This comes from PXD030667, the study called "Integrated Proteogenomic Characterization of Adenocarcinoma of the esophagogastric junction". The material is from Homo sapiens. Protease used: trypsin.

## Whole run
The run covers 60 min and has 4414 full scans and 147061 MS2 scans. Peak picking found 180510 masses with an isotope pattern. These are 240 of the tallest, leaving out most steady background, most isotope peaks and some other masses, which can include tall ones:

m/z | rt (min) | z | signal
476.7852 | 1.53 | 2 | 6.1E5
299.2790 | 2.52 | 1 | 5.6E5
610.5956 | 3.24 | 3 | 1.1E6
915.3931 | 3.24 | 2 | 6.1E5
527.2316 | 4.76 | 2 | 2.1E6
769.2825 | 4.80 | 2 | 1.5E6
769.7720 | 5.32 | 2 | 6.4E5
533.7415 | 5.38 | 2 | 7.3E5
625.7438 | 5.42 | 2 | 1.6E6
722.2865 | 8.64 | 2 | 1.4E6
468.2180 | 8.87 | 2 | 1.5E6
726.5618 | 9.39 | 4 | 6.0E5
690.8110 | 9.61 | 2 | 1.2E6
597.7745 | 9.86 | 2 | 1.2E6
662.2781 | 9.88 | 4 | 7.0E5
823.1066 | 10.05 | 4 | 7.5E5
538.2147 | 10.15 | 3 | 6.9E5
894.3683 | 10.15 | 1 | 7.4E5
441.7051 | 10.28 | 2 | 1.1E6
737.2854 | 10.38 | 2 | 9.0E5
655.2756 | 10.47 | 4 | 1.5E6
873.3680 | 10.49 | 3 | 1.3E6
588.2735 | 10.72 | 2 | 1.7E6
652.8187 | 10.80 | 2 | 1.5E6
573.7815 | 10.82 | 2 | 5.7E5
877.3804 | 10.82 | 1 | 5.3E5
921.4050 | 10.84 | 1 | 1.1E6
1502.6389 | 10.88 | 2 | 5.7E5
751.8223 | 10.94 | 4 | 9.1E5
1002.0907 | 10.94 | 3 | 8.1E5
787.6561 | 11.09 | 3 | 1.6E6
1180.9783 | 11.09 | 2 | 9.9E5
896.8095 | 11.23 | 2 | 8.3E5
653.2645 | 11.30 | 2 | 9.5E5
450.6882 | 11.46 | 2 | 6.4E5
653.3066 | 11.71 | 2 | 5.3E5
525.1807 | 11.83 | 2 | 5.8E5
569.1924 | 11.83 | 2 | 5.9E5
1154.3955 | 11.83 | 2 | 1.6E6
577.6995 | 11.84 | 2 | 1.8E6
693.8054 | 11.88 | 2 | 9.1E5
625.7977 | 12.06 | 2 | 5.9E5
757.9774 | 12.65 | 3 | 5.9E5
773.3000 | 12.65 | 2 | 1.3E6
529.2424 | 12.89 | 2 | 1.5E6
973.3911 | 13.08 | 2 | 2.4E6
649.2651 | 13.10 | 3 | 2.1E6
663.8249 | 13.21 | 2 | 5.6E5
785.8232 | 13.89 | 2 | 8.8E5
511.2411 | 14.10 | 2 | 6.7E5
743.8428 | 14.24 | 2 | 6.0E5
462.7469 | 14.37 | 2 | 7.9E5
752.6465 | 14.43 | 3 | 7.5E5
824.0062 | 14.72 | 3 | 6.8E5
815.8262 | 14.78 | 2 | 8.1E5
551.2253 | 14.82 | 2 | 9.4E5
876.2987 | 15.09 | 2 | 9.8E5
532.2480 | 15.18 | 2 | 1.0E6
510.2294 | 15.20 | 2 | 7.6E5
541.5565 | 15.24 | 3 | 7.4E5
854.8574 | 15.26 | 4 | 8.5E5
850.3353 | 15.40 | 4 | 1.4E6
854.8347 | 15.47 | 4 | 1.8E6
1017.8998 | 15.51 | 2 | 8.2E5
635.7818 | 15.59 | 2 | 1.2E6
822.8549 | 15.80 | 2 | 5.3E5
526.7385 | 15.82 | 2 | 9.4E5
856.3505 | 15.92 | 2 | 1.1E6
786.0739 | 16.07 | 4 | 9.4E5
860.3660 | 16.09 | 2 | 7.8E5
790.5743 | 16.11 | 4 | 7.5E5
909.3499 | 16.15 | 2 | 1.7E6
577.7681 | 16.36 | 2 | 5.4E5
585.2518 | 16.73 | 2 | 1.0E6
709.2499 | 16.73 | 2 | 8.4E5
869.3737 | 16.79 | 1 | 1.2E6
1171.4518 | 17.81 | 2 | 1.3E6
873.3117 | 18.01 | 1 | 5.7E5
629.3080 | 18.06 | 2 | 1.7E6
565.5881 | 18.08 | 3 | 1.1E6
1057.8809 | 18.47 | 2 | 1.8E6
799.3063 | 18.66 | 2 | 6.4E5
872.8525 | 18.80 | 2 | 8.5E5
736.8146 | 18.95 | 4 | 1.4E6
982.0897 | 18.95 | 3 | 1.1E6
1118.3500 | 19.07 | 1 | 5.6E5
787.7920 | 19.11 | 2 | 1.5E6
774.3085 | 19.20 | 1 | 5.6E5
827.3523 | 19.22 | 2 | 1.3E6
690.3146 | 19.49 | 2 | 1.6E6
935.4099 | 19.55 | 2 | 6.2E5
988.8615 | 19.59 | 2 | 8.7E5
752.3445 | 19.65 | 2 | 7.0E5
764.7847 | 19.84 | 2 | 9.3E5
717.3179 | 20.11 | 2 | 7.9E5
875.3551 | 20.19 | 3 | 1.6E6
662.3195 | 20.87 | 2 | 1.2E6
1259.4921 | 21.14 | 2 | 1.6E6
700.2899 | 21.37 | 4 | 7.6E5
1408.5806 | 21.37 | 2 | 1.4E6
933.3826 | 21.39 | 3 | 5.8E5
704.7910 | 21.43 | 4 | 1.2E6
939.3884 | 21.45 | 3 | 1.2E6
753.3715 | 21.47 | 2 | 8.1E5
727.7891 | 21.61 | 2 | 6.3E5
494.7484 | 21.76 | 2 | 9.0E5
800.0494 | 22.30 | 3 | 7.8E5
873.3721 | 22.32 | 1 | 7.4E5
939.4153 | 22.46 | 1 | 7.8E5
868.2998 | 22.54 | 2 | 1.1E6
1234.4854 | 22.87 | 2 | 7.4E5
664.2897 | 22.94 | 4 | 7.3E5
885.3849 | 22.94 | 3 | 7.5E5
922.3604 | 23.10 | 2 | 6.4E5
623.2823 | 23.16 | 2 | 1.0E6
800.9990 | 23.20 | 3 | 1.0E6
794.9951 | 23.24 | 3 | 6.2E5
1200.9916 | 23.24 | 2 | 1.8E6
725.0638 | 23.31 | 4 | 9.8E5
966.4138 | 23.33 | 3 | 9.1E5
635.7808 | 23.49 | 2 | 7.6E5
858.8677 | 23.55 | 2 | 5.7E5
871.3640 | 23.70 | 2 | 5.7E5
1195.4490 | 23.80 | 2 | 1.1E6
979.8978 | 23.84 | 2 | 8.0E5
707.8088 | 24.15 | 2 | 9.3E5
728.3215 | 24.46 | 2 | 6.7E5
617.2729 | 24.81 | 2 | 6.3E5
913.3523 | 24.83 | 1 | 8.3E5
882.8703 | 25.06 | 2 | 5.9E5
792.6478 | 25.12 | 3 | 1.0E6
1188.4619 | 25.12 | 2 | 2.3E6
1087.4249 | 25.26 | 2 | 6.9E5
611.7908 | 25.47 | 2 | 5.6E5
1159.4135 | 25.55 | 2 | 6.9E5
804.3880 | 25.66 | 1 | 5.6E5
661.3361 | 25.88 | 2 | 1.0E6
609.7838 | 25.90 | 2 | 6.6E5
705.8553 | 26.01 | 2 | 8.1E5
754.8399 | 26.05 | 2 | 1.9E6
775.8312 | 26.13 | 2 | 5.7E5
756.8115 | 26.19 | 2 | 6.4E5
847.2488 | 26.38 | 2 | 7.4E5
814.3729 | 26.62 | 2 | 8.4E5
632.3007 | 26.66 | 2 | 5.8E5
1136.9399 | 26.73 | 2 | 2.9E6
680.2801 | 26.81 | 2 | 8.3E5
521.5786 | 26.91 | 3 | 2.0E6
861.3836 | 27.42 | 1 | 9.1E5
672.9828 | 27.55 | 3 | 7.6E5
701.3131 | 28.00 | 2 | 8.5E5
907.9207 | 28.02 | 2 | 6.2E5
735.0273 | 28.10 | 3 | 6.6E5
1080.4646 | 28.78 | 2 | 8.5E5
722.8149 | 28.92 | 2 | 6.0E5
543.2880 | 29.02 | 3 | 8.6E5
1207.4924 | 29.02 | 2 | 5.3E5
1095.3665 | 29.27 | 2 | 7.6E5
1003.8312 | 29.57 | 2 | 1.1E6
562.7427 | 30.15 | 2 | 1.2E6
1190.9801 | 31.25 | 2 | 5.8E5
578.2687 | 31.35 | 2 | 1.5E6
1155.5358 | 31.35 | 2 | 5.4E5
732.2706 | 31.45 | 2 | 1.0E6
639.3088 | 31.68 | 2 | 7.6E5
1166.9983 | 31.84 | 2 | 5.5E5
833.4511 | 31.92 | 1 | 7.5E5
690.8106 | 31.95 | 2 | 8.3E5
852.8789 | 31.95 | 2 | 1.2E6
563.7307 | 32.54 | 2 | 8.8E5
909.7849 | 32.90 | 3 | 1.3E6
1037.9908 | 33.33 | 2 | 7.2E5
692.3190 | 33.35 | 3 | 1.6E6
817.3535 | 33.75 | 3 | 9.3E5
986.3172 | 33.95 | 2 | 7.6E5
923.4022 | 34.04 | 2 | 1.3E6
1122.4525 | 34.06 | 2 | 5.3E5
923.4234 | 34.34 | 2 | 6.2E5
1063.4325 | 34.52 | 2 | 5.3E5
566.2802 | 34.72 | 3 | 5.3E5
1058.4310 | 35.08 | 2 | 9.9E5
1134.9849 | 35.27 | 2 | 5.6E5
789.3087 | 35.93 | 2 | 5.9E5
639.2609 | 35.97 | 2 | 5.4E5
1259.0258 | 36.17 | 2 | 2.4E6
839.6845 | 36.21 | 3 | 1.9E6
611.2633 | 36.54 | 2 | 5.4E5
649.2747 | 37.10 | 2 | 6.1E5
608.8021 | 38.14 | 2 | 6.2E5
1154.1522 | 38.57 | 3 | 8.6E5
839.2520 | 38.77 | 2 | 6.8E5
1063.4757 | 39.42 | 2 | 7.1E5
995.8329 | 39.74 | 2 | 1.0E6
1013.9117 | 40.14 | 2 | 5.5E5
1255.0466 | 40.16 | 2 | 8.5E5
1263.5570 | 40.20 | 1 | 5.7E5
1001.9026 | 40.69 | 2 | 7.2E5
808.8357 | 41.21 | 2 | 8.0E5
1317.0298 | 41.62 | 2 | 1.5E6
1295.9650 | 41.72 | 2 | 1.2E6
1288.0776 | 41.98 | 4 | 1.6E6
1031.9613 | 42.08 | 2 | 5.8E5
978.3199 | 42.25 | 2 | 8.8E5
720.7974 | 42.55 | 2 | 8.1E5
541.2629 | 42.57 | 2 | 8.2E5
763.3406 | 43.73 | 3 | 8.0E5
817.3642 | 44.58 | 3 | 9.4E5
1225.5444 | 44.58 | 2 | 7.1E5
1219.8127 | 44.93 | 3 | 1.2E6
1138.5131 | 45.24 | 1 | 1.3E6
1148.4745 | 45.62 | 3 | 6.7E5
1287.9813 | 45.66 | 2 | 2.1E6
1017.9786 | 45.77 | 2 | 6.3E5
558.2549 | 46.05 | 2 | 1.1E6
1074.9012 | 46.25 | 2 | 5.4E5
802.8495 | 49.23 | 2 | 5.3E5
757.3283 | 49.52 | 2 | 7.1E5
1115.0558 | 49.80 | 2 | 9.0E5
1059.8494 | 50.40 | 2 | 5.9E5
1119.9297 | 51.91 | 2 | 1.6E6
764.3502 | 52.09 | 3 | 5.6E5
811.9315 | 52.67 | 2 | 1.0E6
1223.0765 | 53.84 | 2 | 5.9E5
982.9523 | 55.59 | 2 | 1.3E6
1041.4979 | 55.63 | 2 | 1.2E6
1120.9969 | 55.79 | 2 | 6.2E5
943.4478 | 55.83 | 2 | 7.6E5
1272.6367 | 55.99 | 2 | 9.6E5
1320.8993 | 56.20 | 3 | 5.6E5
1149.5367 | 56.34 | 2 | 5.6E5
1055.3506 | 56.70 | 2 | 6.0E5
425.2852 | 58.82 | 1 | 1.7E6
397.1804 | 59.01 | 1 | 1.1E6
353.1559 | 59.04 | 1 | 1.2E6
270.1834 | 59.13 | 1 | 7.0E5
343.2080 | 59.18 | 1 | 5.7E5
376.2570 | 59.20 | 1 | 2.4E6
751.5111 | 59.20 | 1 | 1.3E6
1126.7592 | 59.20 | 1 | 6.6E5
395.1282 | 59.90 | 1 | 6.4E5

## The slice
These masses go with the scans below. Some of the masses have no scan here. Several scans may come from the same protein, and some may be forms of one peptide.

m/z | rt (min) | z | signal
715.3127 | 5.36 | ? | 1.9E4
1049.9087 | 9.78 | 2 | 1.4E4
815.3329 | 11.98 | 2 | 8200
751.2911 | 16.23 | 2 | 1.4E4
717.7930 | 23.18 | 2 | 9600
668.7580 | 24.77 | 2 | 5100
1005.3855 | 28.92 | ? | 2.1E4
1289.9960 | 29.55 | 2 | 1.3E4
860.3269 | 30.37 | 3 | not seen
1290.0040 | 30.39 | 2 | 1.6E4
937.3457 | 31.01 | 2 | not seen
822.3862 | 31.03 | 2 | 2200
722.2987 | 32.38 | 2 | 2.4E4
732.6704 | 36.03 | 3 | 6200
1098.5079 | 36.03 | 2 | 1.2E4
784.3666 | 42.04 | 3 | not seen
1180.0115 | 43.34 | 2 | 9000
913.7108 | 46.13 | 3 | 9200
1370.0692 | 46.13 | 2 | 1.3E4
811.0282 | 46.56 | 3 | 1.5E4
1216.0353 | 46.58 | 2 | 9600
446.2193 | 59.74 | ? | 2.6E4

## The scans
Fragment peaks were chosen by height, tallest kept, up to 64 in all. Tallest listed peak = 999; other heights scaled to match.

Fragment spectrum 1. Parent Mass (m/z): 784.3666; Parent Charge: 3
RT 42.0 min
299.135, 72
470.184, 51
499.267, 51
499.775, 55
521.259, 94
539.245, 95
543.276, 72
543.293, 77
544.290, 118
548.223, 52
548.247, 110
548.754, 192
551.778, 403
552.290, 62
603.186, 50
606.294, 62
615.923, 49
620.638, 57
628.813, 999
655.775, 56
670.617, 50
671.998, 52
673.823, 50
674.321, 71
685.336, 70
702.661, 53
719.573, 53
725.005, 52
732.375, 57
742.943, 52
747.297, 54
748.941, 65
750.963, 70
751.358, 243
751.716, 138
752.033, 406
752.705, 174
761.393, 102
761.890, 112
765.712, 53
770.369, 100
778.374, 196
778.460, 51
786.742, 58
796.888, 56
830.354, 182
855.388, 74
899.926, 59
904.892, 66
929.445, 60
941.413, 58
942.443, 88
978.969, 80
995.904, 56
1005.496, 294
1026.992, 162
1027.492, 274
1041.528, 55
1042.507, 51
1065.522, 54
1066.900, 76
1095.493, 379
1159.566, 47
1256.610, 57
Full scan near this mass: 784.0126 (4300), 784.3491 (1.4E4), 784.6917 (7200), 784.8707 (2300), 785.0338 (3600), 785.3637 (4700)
Top candidate: GPGSPPRT(ph)PPAPGPPSFEEQLR, probability 80%; or GPGS(ph)PPRTPPAPGPPSFEEQLR, probability 5%
Protein: Ankyrin repeat domain-containing protein 13D (ANKRD13D, Q6ZTN6)
Annotated peaks (best match): 299.135 -> b4; 499.267 -> b11-H3PO4 2+; 539.245 -> b11-H2O 2+; 548.247 -> b11 2+; 551.778 -> y9 2+; 628.813 -> y11 2+; 673.823 -> b14 2+; 674.321 -> b14 2+ 13C; 732.375 -> b8-H3PO4; 751.716 -> prec-H3PO4 3+; 761.393 -> y14 2+; 761.890 -> y14 2+ 13C; 778.374 -> prec-H2O 3+; 830.354 -> b8; 1005.496 -> y8; 1026.992 -> y18 2+; 1027.492 -> y18 2+ 13C; 1095.493 -> b11; 1159.566 -> y10; 1256.610 -> y11

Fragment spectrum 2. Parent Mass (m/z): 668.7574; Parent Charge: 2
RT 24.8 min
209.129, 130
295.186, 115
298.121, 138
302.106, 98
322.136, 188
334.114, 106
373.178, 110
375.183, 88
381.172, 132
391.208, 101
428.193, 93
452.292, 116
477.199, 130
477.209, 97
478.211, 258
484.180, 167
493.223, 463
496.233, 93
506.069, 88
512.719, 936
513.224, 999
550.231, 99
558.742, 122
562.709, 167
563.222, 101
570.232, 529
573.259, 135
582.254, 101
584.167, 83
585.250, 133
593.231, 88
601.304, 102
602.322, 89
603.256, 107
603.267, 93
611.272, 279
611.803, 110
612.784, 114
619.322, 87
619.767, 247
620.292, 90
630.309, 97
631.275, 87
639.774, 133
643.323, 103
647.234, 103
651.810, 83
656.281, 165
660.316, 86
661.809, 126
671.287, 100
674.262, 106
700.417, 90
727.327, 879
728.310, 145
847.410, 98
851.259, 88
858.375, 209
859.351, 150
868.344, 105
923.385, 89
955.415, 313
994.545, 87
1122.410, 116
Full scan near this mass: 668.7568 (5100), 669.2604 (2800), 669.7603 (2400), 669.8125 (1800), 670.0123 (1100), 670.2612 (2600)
Top candidate: unknown

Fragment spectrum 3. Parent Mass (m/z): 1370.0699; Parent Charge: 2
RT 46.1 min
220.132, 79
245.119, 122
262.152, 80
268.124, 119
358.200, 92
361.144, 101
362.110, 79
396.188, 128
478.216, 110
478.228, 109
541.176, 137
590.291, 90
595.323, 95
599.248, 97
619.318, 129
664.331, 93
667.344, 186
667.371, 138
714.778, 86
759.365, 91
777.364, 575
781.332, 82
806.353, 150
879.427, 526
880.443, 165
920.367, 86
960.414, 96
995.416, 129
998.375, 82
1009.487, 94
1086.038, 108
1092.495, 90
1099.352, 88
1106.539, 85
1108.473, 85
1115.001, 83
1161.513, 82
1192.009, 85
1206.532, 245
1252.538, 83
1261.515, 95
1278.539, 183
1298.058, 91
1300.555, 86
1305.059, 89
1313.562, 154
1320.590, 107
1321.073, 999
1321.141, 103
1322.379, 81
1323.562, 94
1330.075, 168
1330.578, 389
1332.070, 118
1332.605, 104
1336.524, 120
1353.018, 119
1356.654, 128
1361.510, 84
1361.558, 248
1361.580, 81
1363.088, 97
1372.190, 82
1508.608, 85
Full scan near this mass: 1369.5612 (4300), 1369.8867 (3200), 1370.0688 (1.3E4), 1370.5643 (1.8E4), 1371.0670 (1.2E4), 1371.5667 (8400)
Top candidate: PSTQPRPDS(ph)WGEDNWEGLETDSR, probability 90%
Protein: N-terminal kinase-like protein (SCYL1, Q96KG9)
Annotated peaks: 245.119 -> y2-NH3; 262.152 -> y2; 268.124 -> b3-H2O; 396.188 -> b4-H2O; 478.228 -> y4; 667.344 -> b6; 759.365 -> y7-H2O; 777.364 -> y7; 879.427 -> b8; 1092.495 -> y9; 1206.532 -> y10; 1320.590 -> b12-H3PO4; 1321.073 -> prec-H3PO4 2+; 1361.558 -> prec-NH3 2+

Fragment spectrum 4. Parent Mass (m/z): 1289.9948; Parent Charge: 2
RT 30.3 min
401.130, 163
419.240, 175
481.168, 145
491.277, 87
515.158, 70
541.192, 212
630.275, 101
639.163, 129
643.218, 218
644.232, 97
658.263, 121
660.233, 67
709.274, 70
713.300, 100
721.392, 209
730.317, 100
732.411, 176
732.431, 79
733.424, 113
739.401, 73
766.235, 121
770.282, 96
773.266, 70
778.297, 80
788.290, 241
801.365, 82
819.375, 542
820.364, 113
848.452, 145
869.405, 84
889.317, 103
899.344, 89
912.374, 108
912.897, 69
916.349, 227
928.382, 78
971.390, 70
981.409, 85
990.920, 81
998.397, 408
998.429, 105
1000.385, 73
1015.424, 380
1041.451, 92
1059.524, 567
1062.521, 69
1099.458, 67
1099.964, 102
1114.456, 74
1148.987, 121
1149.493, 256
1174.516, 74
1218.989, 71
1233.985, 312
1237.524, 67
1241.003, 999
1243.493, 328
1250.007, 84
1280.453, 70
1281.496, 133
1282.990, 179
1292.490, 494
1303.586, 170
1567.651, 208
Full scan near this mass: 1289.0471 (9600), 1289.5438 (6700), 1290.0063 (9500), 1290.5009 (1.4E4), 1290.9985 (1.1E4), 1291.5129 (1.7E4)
Top candidate: S(ph)DTDTGVC(cam)SGTDEDPDDKNAPFR, probability 80%; or something else, probability 20%
Protein: WD repeat-containing protein 44 (WDR44, Q5JSH3), if the peptide is right
Annotated peaks: 401.130 -> b4-H3PO4; 419.240 -> y3; 639.163 -> b6-H2O; 658.263 -> b7-H3PO4; 732.411 -> y6; 912.374 -> y16 2+; 981.409 -> y18-H2O 2+; 1059.524 -> y9; 1148.987 -> y21 2+; 1149.493 -> y21 2+ 13C; 1241.003 -> prec-H3PO4 2+; 1281.496 -> prec-NH3 2+; 1303.586 -> y11

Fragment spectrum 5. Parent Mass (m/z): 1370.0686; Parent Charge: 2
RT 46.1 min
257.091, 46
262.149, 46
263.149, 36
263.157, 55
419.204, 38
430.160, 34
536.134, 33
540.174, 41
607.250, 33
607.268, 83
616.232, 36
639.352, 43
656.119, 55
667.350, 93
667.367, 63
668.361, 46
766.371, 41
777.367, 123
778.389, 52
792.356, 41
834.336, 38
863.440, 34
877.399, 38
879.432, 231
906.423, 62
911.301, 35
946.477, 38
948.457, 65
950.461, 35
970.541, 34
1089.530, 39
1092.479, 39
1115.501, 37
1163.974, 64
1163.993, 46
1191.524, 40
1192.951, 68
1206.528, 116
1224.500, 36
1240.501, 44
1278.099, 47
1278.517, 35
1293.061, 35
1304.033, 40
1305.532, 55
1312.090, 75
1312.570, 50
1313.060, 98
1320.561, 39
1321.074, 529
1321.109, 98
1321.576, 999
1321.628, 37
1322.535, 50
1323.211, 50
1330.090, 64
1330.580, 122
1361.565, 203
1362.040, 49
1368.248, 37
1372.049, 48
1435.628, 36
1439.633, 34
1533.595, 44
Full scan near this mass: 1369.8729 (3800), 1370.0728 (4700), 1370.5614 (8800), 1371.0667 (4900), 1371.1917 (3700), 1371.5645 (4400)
The same precursor as scan 3 and at about the same time. The peaks in common include that scan's b6, b8, y2, y7, y9 and y10.
Top candidate: PSTQPRPDS(ph)WGEDNWEGLETDSR, probability 90%
Protein: N-terminal kinase-like protein (SCYL1, Q96KG9)
Annotated peaks: 262.149 -> y2; 607.268 -> y5; 639.352 -> a6; 667.350 -> b6; 777.367 -> y7; 879.432 -> b8; 906.423 -> y8; 948.457 -> b9-H3PO4; 1092.479 -> y9; 1206.528 -> y10; 1321.074 -> prec-H3PO4 2+; 1321.576 -> y11; 1361.565 -> prec-NH3 2+; 1435.628 -> b13-H3PO4; 1533.595 -> b13

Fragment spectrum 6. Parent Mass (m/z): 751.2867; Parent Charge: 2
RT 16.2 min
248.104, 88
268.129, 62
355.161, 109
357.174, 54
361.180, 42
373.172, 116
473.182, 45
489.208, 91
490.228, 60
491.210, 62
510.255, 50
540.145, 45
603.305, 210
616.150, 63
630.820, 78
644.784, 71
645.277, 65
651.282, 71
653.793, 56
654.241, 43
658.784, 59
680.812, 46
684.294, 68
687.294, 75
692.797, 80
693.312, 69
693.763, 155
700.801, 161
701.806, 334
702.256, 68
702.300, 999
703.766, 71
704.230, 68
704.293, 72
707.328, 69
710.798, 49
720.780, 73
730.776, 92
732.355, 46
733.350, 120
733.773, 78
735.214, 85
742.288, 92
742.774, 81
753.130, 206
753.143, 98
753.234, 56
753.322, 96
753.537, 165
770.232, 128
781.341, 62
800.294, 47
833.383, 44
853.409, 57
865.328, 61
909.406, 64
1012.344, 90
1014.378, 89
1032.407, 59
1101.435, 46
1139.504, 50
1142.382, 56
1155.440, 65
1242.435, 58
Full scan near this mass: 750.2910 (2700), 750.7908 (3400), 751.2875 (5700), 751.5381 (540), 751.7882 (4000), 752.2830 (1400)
Top candidate: DKEDS(ph)DELEEGR, probability 99%
Protein: REST corepressor 2 (RCOR2, Q8IZ40)
Annotated peaks: 355.161 -> b3-H2O; 361.180 -> y3; 373.172 -> b3; 490.228 -> y4; 603.305 -> y5; 644.784 -> y11-H3PO4 2+; 693.763 -> y11 2+; 702.300 -> prec-H3PO4 2+; 732.355 -> y6; 742.288 -> prec-H2O 2+; 742.774 -> prec-NH3 2+; 770.232 -> b6; 1012.344 -> b8; 1014.378 -> y8

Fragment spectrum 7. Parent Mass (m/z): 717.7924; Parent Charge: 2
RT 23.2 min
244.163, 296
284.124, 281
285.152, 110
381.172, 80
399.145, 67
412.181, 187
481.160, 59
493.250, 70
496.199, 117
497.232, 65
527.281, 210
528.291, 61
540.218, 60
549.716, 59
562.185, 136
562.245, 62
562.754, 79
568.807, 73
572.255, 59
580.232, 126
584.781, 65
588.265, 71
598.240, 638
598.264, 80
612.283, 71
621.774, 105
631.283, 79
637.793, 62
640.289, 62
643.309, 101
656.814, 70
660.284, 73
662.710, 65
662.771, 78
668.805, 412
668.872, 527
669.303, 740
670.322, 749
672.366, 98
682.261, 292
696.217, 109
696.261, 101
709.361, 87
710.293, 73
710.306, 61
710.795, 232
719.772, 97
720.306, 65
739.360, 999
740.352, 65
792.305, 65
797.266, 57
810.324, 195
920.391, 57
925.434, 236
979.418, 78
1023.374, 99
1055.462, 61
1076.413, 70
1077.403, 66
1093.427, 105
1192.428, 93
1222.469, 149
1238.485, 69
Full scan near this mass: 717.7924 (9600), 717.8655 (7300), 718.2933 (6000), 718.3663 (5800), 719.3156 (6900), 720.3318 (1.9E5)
Top candidate: GGVS(ph)EGEPDPADPK, probability 99%
Protein: REST corepressor 2 (RCOR2, Q8IZ40)
Annotated peaks: 244.163 -> y2; 284.124 -> int. GEP; 412.181 -> b5-H3PO4; 496.199 -> int. PDPAD; 527.281 -> y5; 562.245 -> y11-H3PO4 2+; 598.240 -> b7-H3PO4; 640.289 -> y13-H3PO4 2+; 668.805 -> prec-H3PO4 2+; 696.217 -> b7; 739.360 -> y7; 810.324 -> b9-H3PO4; 925.434 -> y9; 1076.413 -> b11; 1093.427 -> b12-H3PO4

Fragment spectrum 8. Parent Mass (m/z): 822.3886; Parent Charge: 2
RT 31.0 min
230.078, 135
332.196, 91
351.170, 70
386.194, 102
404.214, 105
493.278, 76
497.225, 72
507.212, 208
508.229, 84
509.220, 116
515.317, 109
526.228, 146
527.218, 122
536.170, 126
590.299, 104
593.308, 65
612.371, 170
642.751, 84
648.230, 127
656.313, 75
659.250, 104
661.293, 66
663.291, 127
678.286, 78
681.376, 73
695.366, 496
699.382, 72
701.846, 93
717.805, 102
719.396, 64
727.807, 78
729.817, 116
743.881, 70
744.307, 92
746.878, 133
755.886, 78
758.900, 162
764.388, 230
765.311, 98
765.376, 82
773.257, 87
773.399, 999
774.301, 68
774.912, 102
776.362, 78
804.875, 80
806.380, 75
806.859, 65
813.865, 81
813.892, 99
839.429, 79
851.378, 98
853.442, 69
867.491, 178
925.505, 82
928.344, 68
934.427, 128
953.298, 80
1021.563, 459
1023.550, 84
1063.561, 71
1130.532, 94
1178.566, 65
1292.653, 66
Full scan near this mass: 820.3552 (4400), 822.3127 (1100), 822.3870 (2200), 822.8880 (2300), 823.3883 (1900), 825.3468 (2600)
Top candidate: SS(ph)PPSSPGPASPGPLTK, probability 70%; or S(ph)SPPSSPGPASPGPLTK, probability 25%
Protein: Cationic amino acid transporter 4 (SLC7A4, O43246)
Annotated peaks (best match): 515.317 -> y5; 536.170 -> b5; 612.371 -> y6; 695.366 -> y15 2+; 773.399 -> prec-H3PO4 2+; 776.362 -> b9-H3PO4; 813.865 -> prec-NH3 2+; 867.491 -> y9; 934.427 -> b11-H3PO4; 1021.563 -> y11

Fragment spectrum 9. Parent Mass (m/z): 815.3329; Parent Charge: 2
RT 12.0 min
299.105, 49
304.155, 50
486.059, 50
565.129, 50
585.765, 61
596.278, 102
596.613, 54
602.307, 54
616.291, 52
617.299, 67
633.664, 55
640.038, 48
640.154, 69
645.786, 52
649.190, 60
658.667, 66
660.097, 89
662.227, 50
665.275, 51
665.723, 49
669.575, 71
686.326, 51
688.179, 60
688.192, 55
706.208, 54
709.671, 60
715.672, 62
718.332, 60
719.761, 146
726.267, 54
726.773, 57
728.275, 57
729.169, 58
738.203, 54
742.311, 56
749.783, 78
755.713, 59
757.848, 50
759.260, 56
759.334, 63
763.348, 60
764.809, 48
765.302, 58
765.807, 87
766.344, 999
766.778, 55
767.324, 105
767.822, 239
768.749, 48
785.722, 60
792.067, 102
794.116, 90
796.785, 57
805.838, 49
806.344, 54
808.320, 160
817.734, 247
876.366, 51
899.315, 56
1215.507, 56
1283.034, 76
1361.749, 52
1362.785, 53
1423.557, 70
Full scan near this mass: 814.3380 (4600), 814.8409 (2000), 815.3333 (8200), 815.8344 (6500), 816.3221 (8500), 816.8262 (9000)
Top candidate: KDKEDS(ph)DELEEGR, probability 60%; or something else, probability 40%
Protein: REST corepressor 2 (RCOR2, Q8IZ40), if the peptide is right
Annotated peaks: 616.291 -> b5; 719.761 -> b12-NH3 2+; 728.275 -> b12 2+; 766.344 -> prec-H3PO4 2+; 806.344 -> prec-H2O 2+

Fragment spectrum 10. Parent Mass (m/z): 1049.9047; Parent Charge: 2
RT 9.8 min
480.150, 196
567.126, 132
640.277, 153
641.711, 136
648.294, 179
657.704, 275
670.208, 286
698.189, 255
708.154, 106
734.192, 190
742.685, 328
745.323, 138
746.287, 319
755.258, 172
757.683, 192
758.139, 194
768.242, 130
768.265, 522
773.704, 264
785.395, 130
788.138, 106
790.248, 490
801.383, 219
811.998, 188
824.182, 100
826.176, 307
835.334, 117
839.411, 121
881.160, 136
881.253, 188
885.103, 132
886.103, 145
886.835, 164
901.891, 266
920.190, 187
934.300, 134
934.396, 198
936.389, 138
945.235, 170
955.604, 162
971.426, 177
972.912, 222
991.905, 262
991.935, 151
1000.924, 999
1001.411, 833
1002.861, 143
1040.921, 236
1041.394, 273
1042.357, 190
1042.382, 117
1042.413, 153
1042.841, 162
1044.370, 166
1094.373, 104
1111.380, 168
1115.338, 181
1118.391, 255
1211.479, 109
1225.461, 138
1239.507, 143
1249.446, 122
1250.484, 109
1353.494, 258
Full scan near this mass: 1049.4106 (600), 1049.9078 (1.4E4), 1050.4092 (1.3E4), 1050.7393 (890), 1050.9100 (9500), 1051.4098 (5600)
Top candidate: QIHT(ph)GEKSY(ph)KC(cam)NEC(cam)GK, probability 10%; or QIHT(ph)GEKS(ph)YKC(cam)NEC(cam)GK, probability 10%; or QIHTGEKS(ph)Y(ph)KC(cam)NEC(cam)GK, probability 10%; or something else, probability 70%
Protein: Zinc finger protein 880 (ZNF880, Q6PDB4), if the peptide is right
Annotated peaks (best match): 746.287 -> b6; 1000.924 -> prec-H3PO4 2+; 1040.921 -> prec-H2O 2+; 1041.394 -> prec-NH3 2+; 1225.461 -> y9

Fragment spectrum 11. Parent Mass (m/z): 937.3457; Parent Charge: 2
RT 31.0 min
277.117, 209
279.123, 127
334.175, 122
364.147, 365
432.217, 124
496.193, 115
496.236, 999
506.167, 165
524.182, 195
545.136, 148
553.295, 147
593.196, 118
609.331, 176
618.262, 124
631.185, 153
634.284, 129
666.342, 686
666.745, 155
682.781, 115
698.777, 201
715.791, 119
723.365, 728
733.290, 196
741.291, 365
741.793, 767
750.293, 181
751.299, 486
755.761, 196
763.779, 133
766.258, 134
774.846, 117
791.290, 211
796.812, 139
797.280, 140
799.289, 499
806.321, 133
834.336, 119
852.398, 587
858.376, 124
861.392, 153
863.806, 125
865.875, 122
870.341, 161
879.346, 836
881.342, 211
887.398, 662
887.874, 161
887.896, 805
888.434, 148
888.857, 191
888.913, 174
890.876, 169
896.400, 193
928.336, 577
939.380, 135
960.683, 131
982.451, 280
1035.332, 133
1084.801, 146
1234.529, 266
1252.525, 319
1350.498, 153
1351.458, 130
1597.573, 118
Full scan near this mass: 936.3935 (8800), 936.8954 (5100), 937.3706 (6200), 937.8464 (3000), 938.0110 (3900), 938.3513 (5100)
Top candidate: FESC(cam)SS(ph)DEEGGLYEGK, probability 70%; or FESC(cam)S(ph)SDEEGGLYEGK, probability 30%
Protein: Regulator of G-protein signaling 12 (RGS12, O14924)
Annotated peaks (best match): 277.117 -> b2; 334.175 -> int. GLY; 364.147 -> b3; 496.236 -> y4; 506.167 -> b4-H2O; 524.182 -> b4; 593.196 -> b5-H2O; 609.331 -> y5; 666.342 -> y6; 666.745 -> y12-H2O 2+; 723.365 -> y7; 750.293 -> y14-H3PO4 2+; 755.761 -> y13 2+; 799.289 -> y14 2+; 852.398 -> y8; 863.806 -> y15 2+; 928.336 -> prec-H2O 2+; 1252.525 -> y12-H3PO4; 1350.498 -> y12; 1597.573 -> y14

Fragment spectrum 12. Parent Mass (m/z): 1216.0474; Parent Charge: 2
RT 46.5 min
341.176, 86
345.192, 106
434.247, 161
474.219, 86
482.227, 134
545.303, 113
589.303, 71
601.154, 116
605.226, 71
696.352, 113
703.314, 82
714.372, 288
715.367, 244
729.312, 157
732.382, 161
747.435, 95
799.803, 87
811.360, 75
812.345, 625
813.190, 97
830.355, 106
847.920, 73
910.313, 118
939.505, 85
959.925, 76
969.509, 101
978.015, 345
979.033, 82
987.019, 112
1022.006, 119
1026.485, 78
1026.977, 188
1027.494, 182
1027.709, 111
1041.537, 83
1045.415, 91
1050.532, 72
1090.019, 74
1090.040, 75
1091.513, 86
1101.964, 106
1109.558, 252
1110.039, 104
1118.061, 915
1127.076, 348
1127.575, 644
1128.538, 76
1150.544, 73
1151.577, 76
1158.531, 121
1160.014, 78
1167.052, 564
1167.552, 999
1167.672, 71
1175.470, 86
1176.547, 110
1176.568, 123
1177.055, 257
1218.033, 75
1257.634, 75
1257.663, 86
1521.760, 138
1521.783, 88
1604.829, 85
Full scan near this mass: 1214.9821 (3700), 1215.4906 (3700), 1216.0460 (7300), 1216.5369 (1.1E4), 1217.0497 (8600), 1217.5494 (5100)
Top candidate: GPGS(ph)PPRT(ph)PPAPGPPSFEEQLR, probability 85%; or something else, probability 15%
Protein: Ankyrin repeat domain-containing protein 13D (ANKRD13D, Q6ZTN6)
Annotated peaks: 545.303 -> y4; 729.312 -> b7; 812.345 -> b8-H3PO4; 910.313 -> b8; 978.015 -> y18-H3PO4 2+; 1090.019 -> y20-H3PO4 2+; 1101.964 -> y19-NH3 2+; 1167.052 -> prec-H3PO4 2+; 1167.552 -> prec-H3PO4 2+ 13C; 1175.470 -> b11; 1521.760 -> y14; 1604.829 -> y15-H3PO4

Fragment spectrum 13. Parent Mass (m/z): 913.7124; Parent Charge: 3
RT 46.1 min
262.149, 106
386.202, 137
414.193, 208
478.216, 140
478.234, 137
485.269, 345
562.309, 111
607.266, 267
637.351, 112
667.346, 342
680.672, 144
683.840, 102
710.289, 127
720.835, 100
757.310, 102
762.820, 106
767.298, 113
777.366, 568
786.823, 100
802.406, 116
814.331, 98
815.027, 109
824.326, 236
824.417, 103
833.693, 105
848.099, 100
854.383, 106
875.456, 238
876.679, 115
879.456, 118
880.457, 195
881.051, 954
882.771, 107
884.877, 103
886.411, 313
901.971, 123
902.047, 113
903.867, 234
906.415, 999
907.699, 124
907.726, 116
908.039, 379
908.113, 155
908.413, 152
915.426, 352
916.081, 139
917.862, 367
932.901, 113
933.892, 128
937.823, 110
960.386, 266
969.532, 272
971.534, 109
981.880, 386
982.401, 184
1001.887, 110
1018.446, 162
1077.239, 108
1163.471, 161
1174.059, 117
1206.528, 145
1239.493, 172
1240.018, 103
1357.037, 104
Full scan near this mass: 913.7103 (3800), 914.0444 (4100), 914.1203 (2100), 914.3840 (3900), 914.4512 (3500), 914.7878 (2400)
The same neutral mass as scan 5, in a different charge state and at about the same time. The peaks in common include that scan's b6, y2, y5, y7, y8 and y10.
Top candidate: PSTQPRPDS(ph)WGEDNWEGLETDSR, probability 90%
Protein: N-terminal kinase-like protein (SCYL1, Q96KG9)
Annotated peaks: 262.149 -> y2; 386.202 -> a4; 414.193 -> b4; 478.216 -> y4; 607.266 -> y5; 667.346 -> b6; 767.298 -> b13 2+; 777.366 -> y7; 824.326 -> b14 2+; 881.051 -> prec-H3PO4 3+; 906.415 -> y8; 907.699 -> prec-H2O 3+; 908.039 -> prec-NH3 3+; 932.901 -> b16-H3PO4 2+; 981.880 -> b16 2+; 1001.887 -> b17-NH3 2+; 1163.471 -> y19 2+; 1206.528 -> y10; 1239.493 -> b21 2+

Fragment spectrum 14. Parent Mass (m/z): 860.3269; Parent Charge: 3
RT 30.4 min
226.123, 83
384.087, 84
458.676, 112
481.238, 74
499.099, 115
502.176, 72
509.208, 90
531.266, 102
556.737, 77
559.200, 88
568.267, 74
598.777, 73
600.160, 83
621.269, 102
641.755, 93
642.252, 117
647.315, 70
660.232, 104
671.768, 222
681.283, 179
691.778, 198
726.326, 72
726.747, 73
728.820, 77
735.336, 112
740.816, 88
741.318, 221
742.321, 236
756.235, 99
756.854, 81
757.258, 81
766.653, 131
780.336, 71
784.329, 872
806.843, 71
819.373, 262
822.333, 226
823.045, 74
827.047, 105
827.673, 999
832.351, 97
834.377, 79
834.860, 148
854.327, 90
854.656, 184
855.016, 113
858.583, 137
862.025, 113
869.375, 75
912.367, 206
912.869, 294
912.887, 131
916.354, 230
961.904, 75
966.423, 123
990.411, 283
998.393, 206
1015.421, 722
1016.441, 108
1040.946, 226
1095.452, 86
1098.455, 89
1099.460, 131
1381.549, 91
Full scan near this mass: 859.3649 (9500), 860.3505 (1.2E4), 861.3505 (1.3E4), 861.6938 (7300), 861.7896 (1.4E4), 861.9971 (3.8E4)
Top candidate: S(ph)DTDTGVC(cam)SGTDEDPDDKNAPFR, probability 85%; or SDT(ph)DTGVC(cam)SGTDEDPDDKNAPFR, probability 5%
Protein: WD repeat-containing protein 44 (WDR44, Q5JSH3)
Annotated peaks (best match): 384.087 -> b3; 499.099 -> b4; 502.176 -> b5-H3PO4; 559.200 -> b6-H3PO4; 600.160 -> b5; 756.235 -> b7; 780.336 -> y14-NH3 2+; 827.673 -> prec-H3PO4 3+; 832.351 -> y15 2+; 854.327 -> prec-H2O 3+; 854.656 -> prec-NH3 3+; 912.367 -> y16 2+; 912.869 -> y16 2+ 13C; 961.904 -> y17 2+; 990.411 -> y18 2+; 1040.946 -> y19 2+; 1098.455 -> y20 2+

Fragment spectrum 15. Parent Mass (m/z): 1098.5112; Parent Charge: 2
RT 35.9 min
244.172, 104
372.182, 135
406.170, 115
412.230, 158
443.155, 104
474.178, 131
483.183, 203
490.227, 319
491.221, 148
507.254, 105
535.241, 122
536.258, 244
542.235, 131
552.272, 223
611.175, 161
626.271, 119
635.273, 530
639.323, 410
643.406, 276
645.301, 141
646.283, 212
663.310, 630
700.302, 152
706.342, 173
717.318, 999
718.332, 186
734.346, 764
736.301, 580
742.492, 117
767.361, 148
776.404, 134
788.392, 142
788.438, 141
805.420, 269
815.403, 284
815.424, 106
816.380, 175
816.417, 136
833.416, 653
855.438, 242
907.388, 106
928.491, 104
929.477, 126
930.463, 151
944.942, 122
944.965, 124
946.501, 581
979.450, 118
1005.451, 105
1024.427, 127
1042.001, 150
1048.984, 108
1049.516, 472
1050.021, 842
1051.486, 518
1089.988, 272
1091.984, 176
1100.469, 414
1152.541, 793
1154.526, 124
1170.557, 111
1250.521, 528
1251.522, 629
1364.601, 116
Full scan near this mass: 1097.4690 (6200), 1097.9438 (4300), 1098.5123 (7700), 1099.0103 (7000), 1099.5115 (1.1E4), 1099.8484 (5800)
Top candidate: VGTNYQAVIPEC(cam)KPES(ph)PAR, probability 99%
Protein: REST corepressor 2 (RCOR2, Q8IZ40)
Annotated peaks: 406.170 -> int. NYQ; 412.230 -> y4-H3PO4; 645.301 -> b6-H2O; 646.283 -> b6-NH3; 663.310 -> b6; 717.318 -> b7-NH3; 734.346 -> b7; 736.301 -> y6; 767.361 -> y13 2+; 805.420 -> a8; 815.403 -> b8-H2O; 816.380 -> b8-NH3; 833.416 -> b8; 928.491 -> b9-H2O; 929.477 -> b9-NH3; 946.501 -> b9; 1024.427 -> y8; 1048.984 -> y18 2+; 1049.516 -> prec-H3PO4 2+; 1050.021 -> prec-H3PO4 2+ 13C; 1089.988 -> prec-NH3 2+; 1152.541 -> y10-H3PO4; 1250.521 -> y10; 1251.522 -> y10 13C

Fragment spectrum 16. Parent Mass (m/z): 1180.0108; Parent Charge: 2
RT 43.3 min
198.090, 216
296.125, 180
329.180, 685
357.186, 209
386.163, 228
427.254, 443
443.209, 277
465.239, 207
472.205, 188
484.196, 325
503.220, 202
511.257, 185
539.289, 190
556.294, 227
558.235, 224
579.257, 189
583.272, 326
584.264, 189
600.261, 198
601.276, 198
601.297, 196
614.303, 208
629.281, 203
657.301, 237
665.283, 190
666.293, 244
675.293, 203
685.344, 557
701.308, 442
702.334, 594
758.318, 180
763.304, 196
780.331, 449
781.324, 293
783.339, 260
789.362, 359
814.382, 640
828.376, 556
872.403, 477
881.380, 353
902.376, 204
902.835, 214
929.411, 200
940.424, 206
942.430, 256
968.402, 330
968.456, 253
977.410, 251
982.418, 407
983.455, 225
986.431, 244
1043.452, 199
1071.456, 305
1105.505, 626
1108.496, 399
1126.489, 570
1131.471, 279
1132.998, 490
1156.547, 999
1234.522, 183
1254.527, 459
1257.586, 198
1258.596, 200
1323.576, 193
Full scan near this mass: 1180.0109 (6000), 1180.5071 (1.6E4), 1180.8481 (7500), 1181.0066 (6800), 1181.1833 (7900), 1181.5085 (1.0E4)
Top candidate: ETVDGVTSTNTPSTGEQEVS(ph)AGL, probability 90%
Protein: Isoform B of C-C chemokine receptor type 2 (CCR2, P41597-2)
Annotated peaks: 329.180 -> y4-H3PO4; 472.205 -> int. PSTGE; 484.196 -> b5-H2O; 583.272 -> b6-H2O; 600.261 -> int. PSTGEQ; 601.276 -> b6; 685.344 -> y7-H3PO4; 702.334 -> b7; 783.339 -> y7; 789.362 -> b8; 814.382 -> y8-H3PO4; 872.403 -> b9-H2O; 986.431 -> b10-H2O; 1105.505 -> b11; 1156.547 -> y12-H3PO4; 1254.527 -> y12; 1257.586 -> y13-H3PO4; 1258.596 -> y13-H3PO4 13C

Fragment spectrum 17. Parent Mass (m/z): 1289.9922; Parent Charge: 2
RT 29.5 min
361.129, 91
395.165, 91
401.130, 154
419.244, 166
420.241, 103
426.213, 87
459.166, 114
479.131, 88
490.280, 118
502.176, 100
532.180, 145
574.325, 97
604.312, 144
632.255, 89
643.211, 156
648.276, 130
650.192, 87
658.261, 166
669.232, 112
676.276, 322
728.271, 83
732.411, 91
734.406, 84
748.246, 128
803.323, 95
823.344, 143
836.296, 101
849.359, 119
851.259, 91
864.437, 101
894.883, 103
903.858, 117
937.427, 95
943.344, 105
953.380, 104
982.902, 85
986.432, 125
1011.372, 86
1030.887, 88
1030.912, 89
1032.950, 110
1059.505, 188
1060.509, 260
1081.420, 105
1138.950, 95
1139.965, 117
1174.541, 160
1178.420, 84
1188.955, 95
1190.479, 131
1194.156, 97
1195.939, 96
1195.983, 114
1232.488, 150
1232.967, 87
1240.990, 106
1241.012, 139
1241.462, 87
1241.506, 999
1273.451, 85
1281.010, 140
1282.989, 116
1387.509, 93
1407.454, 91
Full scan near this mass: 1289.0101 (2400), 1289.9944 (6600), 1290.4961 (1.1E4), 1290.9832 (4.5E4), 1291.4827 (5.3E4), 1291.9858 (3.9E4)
Top candidate: SDTDTGVC(cam)SGT(ph)DEDPDDKNAPFR, probability 45%; or SDTDTGVC(cam)S(ph)GTDEDPDDKNAPFR, probability 45%
Protein: WD repeat-containing protein 44 (WDR44, Q5JSH3)
Annotated peaks (best match): 401.130 -> b4-H2O; 419.244 -> y3; 490.280 -> y4; 502.176 -> b5-H2O; 604.312 -> y5; 648.276 -> a7; 658.261 -> b7-H2O; 676.276 -> b7; 732.411 -> y6; 823.344 -> y15-H3PO4 2+; 836.296 -> b8; 943.344 -> y16-H2O 2+; 1059.505 -> y9; 1139.965 -> y21-H3PO4 2+; 1174.541 -> y10; 1178.420 -> b12-H3PO4; 1188.955 -> y21 2+; 1241.012 -> prec-H3PO4 2+; 1281.010 -> prec-H2O 2+

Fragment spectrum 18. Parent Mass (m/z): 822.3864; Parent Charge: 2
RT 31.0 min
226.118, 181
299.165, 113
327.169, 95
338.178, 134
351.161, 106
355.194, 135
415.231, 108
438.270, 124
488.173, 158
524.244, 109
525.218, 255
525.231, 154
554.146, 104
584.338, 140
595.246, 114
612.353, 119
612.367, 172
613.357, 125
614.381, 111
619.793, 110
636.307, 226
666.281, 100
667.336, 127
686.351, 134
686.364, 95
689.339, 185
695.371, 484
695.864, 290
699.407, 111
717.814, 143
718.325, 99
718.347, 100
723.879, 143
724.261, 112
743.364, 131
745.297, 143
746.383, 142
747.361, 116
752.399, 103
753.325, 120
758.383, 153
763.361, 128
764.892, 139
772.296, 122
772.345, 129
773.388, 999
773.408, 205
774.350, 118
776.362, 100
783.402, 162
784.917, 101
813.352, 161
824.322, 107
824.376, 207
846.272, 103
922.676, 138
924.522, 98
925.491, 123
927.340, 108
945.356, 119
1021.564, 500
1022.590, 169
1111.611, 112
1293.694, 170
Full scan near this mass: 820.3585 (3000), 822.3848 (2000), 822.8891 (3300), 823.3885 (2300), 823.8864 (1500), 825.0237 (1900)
Top candidate: SS(ph)PPSSPGPASPGPLTK, probability 50%; or S(ph)SPPSSPGPASPGPLTK, probability 20%; or SSPPSS(ph)PGPASPGPLTK, probability 10%; or something else, probability 20%
Protein: Cationic amino acid transporter 4 (SLC7A4, O43246)
Annotated peaks (best match): 226.118 -> int. GPA; 351.161 -> b4-H3PO4; 525.231 -> b6-H3PO4; 612.367 -> y6; 686.364 -> y15-H2O 2+; 695.371 -> y15 2+; 699.407 -> y7; 773.408 -> prec-H3PO4 2+; 776.362 -> b9-H3PO4; 924.522 -> y10; 945.356 -> b10; 1021.564 -> y11

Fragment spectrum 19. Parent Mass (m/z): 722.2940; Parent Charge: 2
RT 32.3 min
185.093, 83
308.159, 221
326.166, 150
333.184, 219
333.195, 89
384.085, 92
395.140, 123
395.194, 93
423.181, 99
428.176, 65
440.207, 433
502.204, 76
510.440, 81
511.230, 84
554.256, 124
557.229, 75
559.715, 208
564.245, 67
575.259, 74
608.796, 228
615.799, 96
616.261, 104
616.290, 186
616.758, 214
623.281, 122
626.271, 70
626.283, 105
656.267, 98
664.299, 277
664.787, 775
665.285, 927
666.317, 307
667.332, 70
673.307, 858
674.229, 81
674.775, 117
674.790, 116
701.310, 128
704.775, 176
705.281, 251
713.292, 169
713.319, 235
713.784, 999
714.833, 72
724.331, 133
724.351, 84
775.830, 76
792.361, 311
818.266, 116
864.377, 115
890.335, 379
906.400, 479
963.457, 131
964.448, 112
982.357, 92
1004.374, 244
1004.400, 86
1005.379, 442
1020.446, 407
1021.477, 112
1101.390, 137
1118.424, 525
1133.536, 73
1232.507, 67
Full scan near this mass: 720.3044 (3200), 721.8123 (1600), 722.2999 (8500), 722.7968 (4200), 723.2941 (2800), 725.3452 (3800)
Top candidate: DPLNNS(ph)GGFESAR, probability 98%
Protein: Sestrin-2 (SESN2, P58004)
Annotated peaks: 185.093 -> a2; 308.159 -> b3-H2O; 326.166 -> b3; 333.184 -> y3; 423.181 -> b4-NH3; 440.207 -> b4; 554.256 -> b5; 559.715 -> y10 2+; 615.799 -> y12-H3PO4 2+; 616.261 -> y11 2+; 623.281 -> b6-H3PO4; 656.267 -> y12-NH3 2+; 664.787 -> y12 2+; 665.285 -> y12 2+ 13C; 666.317 -> y6; 673.307 -> prec-H3PO4 2+; 713.292 -> prec-H2O 2+; 713.784 -> prec-NH3 2+; 792.361 -> y8-H3PO4; 818.266 -> b8-NH3; 890.335 -> y8; 906.400 -> y9-H3PO4; 982.357 -> b9; 1004.374 -> y9; 1020.446 -> y10-H3PO4; 1101.390 -> y10-NH3; 1118.424 -> y10; 1133.536 -> y11-H3PO4

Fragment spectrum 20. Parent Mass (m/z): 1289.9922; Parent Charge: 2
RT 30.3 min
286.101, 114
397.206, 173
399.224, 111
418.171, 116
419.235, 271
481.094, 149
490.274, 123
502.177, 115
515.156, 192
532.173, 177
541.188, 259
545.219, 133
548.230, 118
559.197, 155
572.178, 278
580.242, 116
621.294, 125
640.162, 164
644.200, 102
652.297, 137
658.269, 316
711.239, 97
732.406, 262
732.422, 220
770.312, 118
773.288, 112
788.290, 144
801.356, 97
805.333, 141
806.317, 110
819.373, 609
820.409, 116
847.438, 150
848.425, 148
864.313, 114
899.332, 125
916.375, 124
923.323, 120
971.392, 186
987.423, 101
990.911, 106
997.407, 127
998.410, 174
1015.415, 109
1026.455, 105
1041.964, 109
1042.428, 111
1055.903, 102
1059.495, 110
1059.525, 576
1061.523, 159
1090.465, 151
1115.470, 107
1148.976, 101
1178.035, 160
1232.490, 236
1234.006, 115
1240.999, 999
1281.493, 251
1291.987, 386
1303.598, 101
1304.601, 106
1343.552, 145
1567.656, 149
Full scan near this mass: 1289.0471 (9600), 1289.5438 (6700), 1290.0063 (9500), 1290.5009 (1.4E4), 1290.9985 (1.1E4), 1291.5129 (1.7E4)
Top candidate: S(ph)DTDTGVC(cam)SGTDEDPDDKNAPFR, probability 95%
Protein: WD repeat-containing protein 44 (WDR44, Q5JSH3)
Annotated peaks: 286.101 -> b3-H3PO4; 418.171 -> int. TGVC(cam); 419.235 -> y3; 481.094 -> b4-H2O; 490.274 -> y4; 502.177 -> b5-H3PO4; 559.197 -> b6-H3PO4; 652.297 -> y11 2+; 658.269 -> b7-H3PO4; 732.422 -> y6; 847.438 -> y7; 1059.525 -> y9; 1148.976 -> y21 2+; 1240.999 -> prec-H3PO4 2+; 1281.493 -> prec-NH3 2+; 1303.598 -> y11; 1304.601 -> y11 13C

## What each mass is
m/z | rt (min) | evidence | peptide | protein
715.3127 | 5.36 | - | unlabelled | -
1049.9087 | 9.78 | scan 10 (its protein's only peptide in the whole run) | QIHT(ph)GEKSY(ph)KC(cam)NEC(cam)GK (only a guess) | ZNF880, if the peptide is right (rests on one peptide)
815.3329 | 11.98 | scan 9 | KDKEDS(ph)DELEEGR (uncertain) | RCOR2, if the peptide is right
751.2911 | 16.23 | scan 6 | DKEDS(ph)DELEEGR | RCOR2
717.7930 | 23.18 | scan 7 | GGVS(ph)EGEPDPADPK | RCOR2
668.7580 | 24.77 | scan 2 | unlabelled | -
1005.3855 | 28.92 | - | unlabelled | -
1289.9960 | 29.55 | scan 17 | SDTDTGVC(cam)SGT(ph)DEDPDDKNAPFR (site uncertain) | WDR44
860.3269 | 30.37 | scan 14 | S(ph)DTDTGVC(cam)SGTDEDPDDKNAPFR (site uncertain) | WDR44
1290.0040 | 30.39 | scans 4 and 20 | S(ph)DTDTGVC(cam)SGTDEDPDDKNAPFR | WDR44
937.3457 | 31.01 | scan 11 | FESC(cam)SS(ph)DEEGGLYEGK (site uncertain) | RGS12
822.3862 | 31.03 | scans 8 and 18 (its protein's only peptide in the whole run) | SS(ph)PPSSPGPASPGPLTK (site uncertain) | SLC7A4 (rests on one peptide)
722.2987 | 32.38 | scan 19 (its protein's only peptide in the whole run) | DPLNNS(ph)GGFESAR | SESN2 (rests on one peptide)
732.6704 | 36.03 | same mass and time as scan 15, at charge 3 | VGTNYQAVIPEC(cam)KPES(ph)PAR | RCOR2
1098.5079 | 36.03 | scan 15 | VGTNYQAVIPEC(cam)KPES(ph)PAR | RCOR2
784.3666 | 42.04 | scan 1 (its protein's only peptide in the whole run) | GPGSPPRT(ph)PPAPGPPSFEEQLR (site uncertain) | ANKRD13D (rests on one peptide)
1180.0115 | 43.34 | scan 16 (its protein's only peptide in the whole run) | ETVDGVTSTNTPSTGEQEVS(ph)AGL | CCR2 (rests on one peptide)
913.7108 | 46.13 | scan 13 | PSTQPRPDS(ph)WGEDNWEGLETDSR | SCYL1
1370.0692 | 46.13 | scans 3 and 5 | PSTQPRPDS(ph)WGEDNWEGLETDSR | SCYL1
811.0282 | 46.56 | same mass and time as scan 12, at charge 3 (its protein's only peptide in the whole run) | GPGS(ph)PPRT(ph)PPAPGPPSFEEQLR | ANKRD13D (rests on one peptide)
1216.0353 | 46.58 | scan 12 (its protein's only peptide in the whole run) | GPGS(ph)PPRT(ph)PPAPGPPSFEEQLR | ANKRD13D (rests on one peptide)
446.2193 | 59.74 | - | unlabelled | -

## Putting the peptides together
- Scans 6, 7 and 15: 3 peptides of REST corepressor 2 (RCOR2, Q8IZ40). These scans cover residues 48-66 and 198-223 of its 523 residues. Scan 9 may belong here too.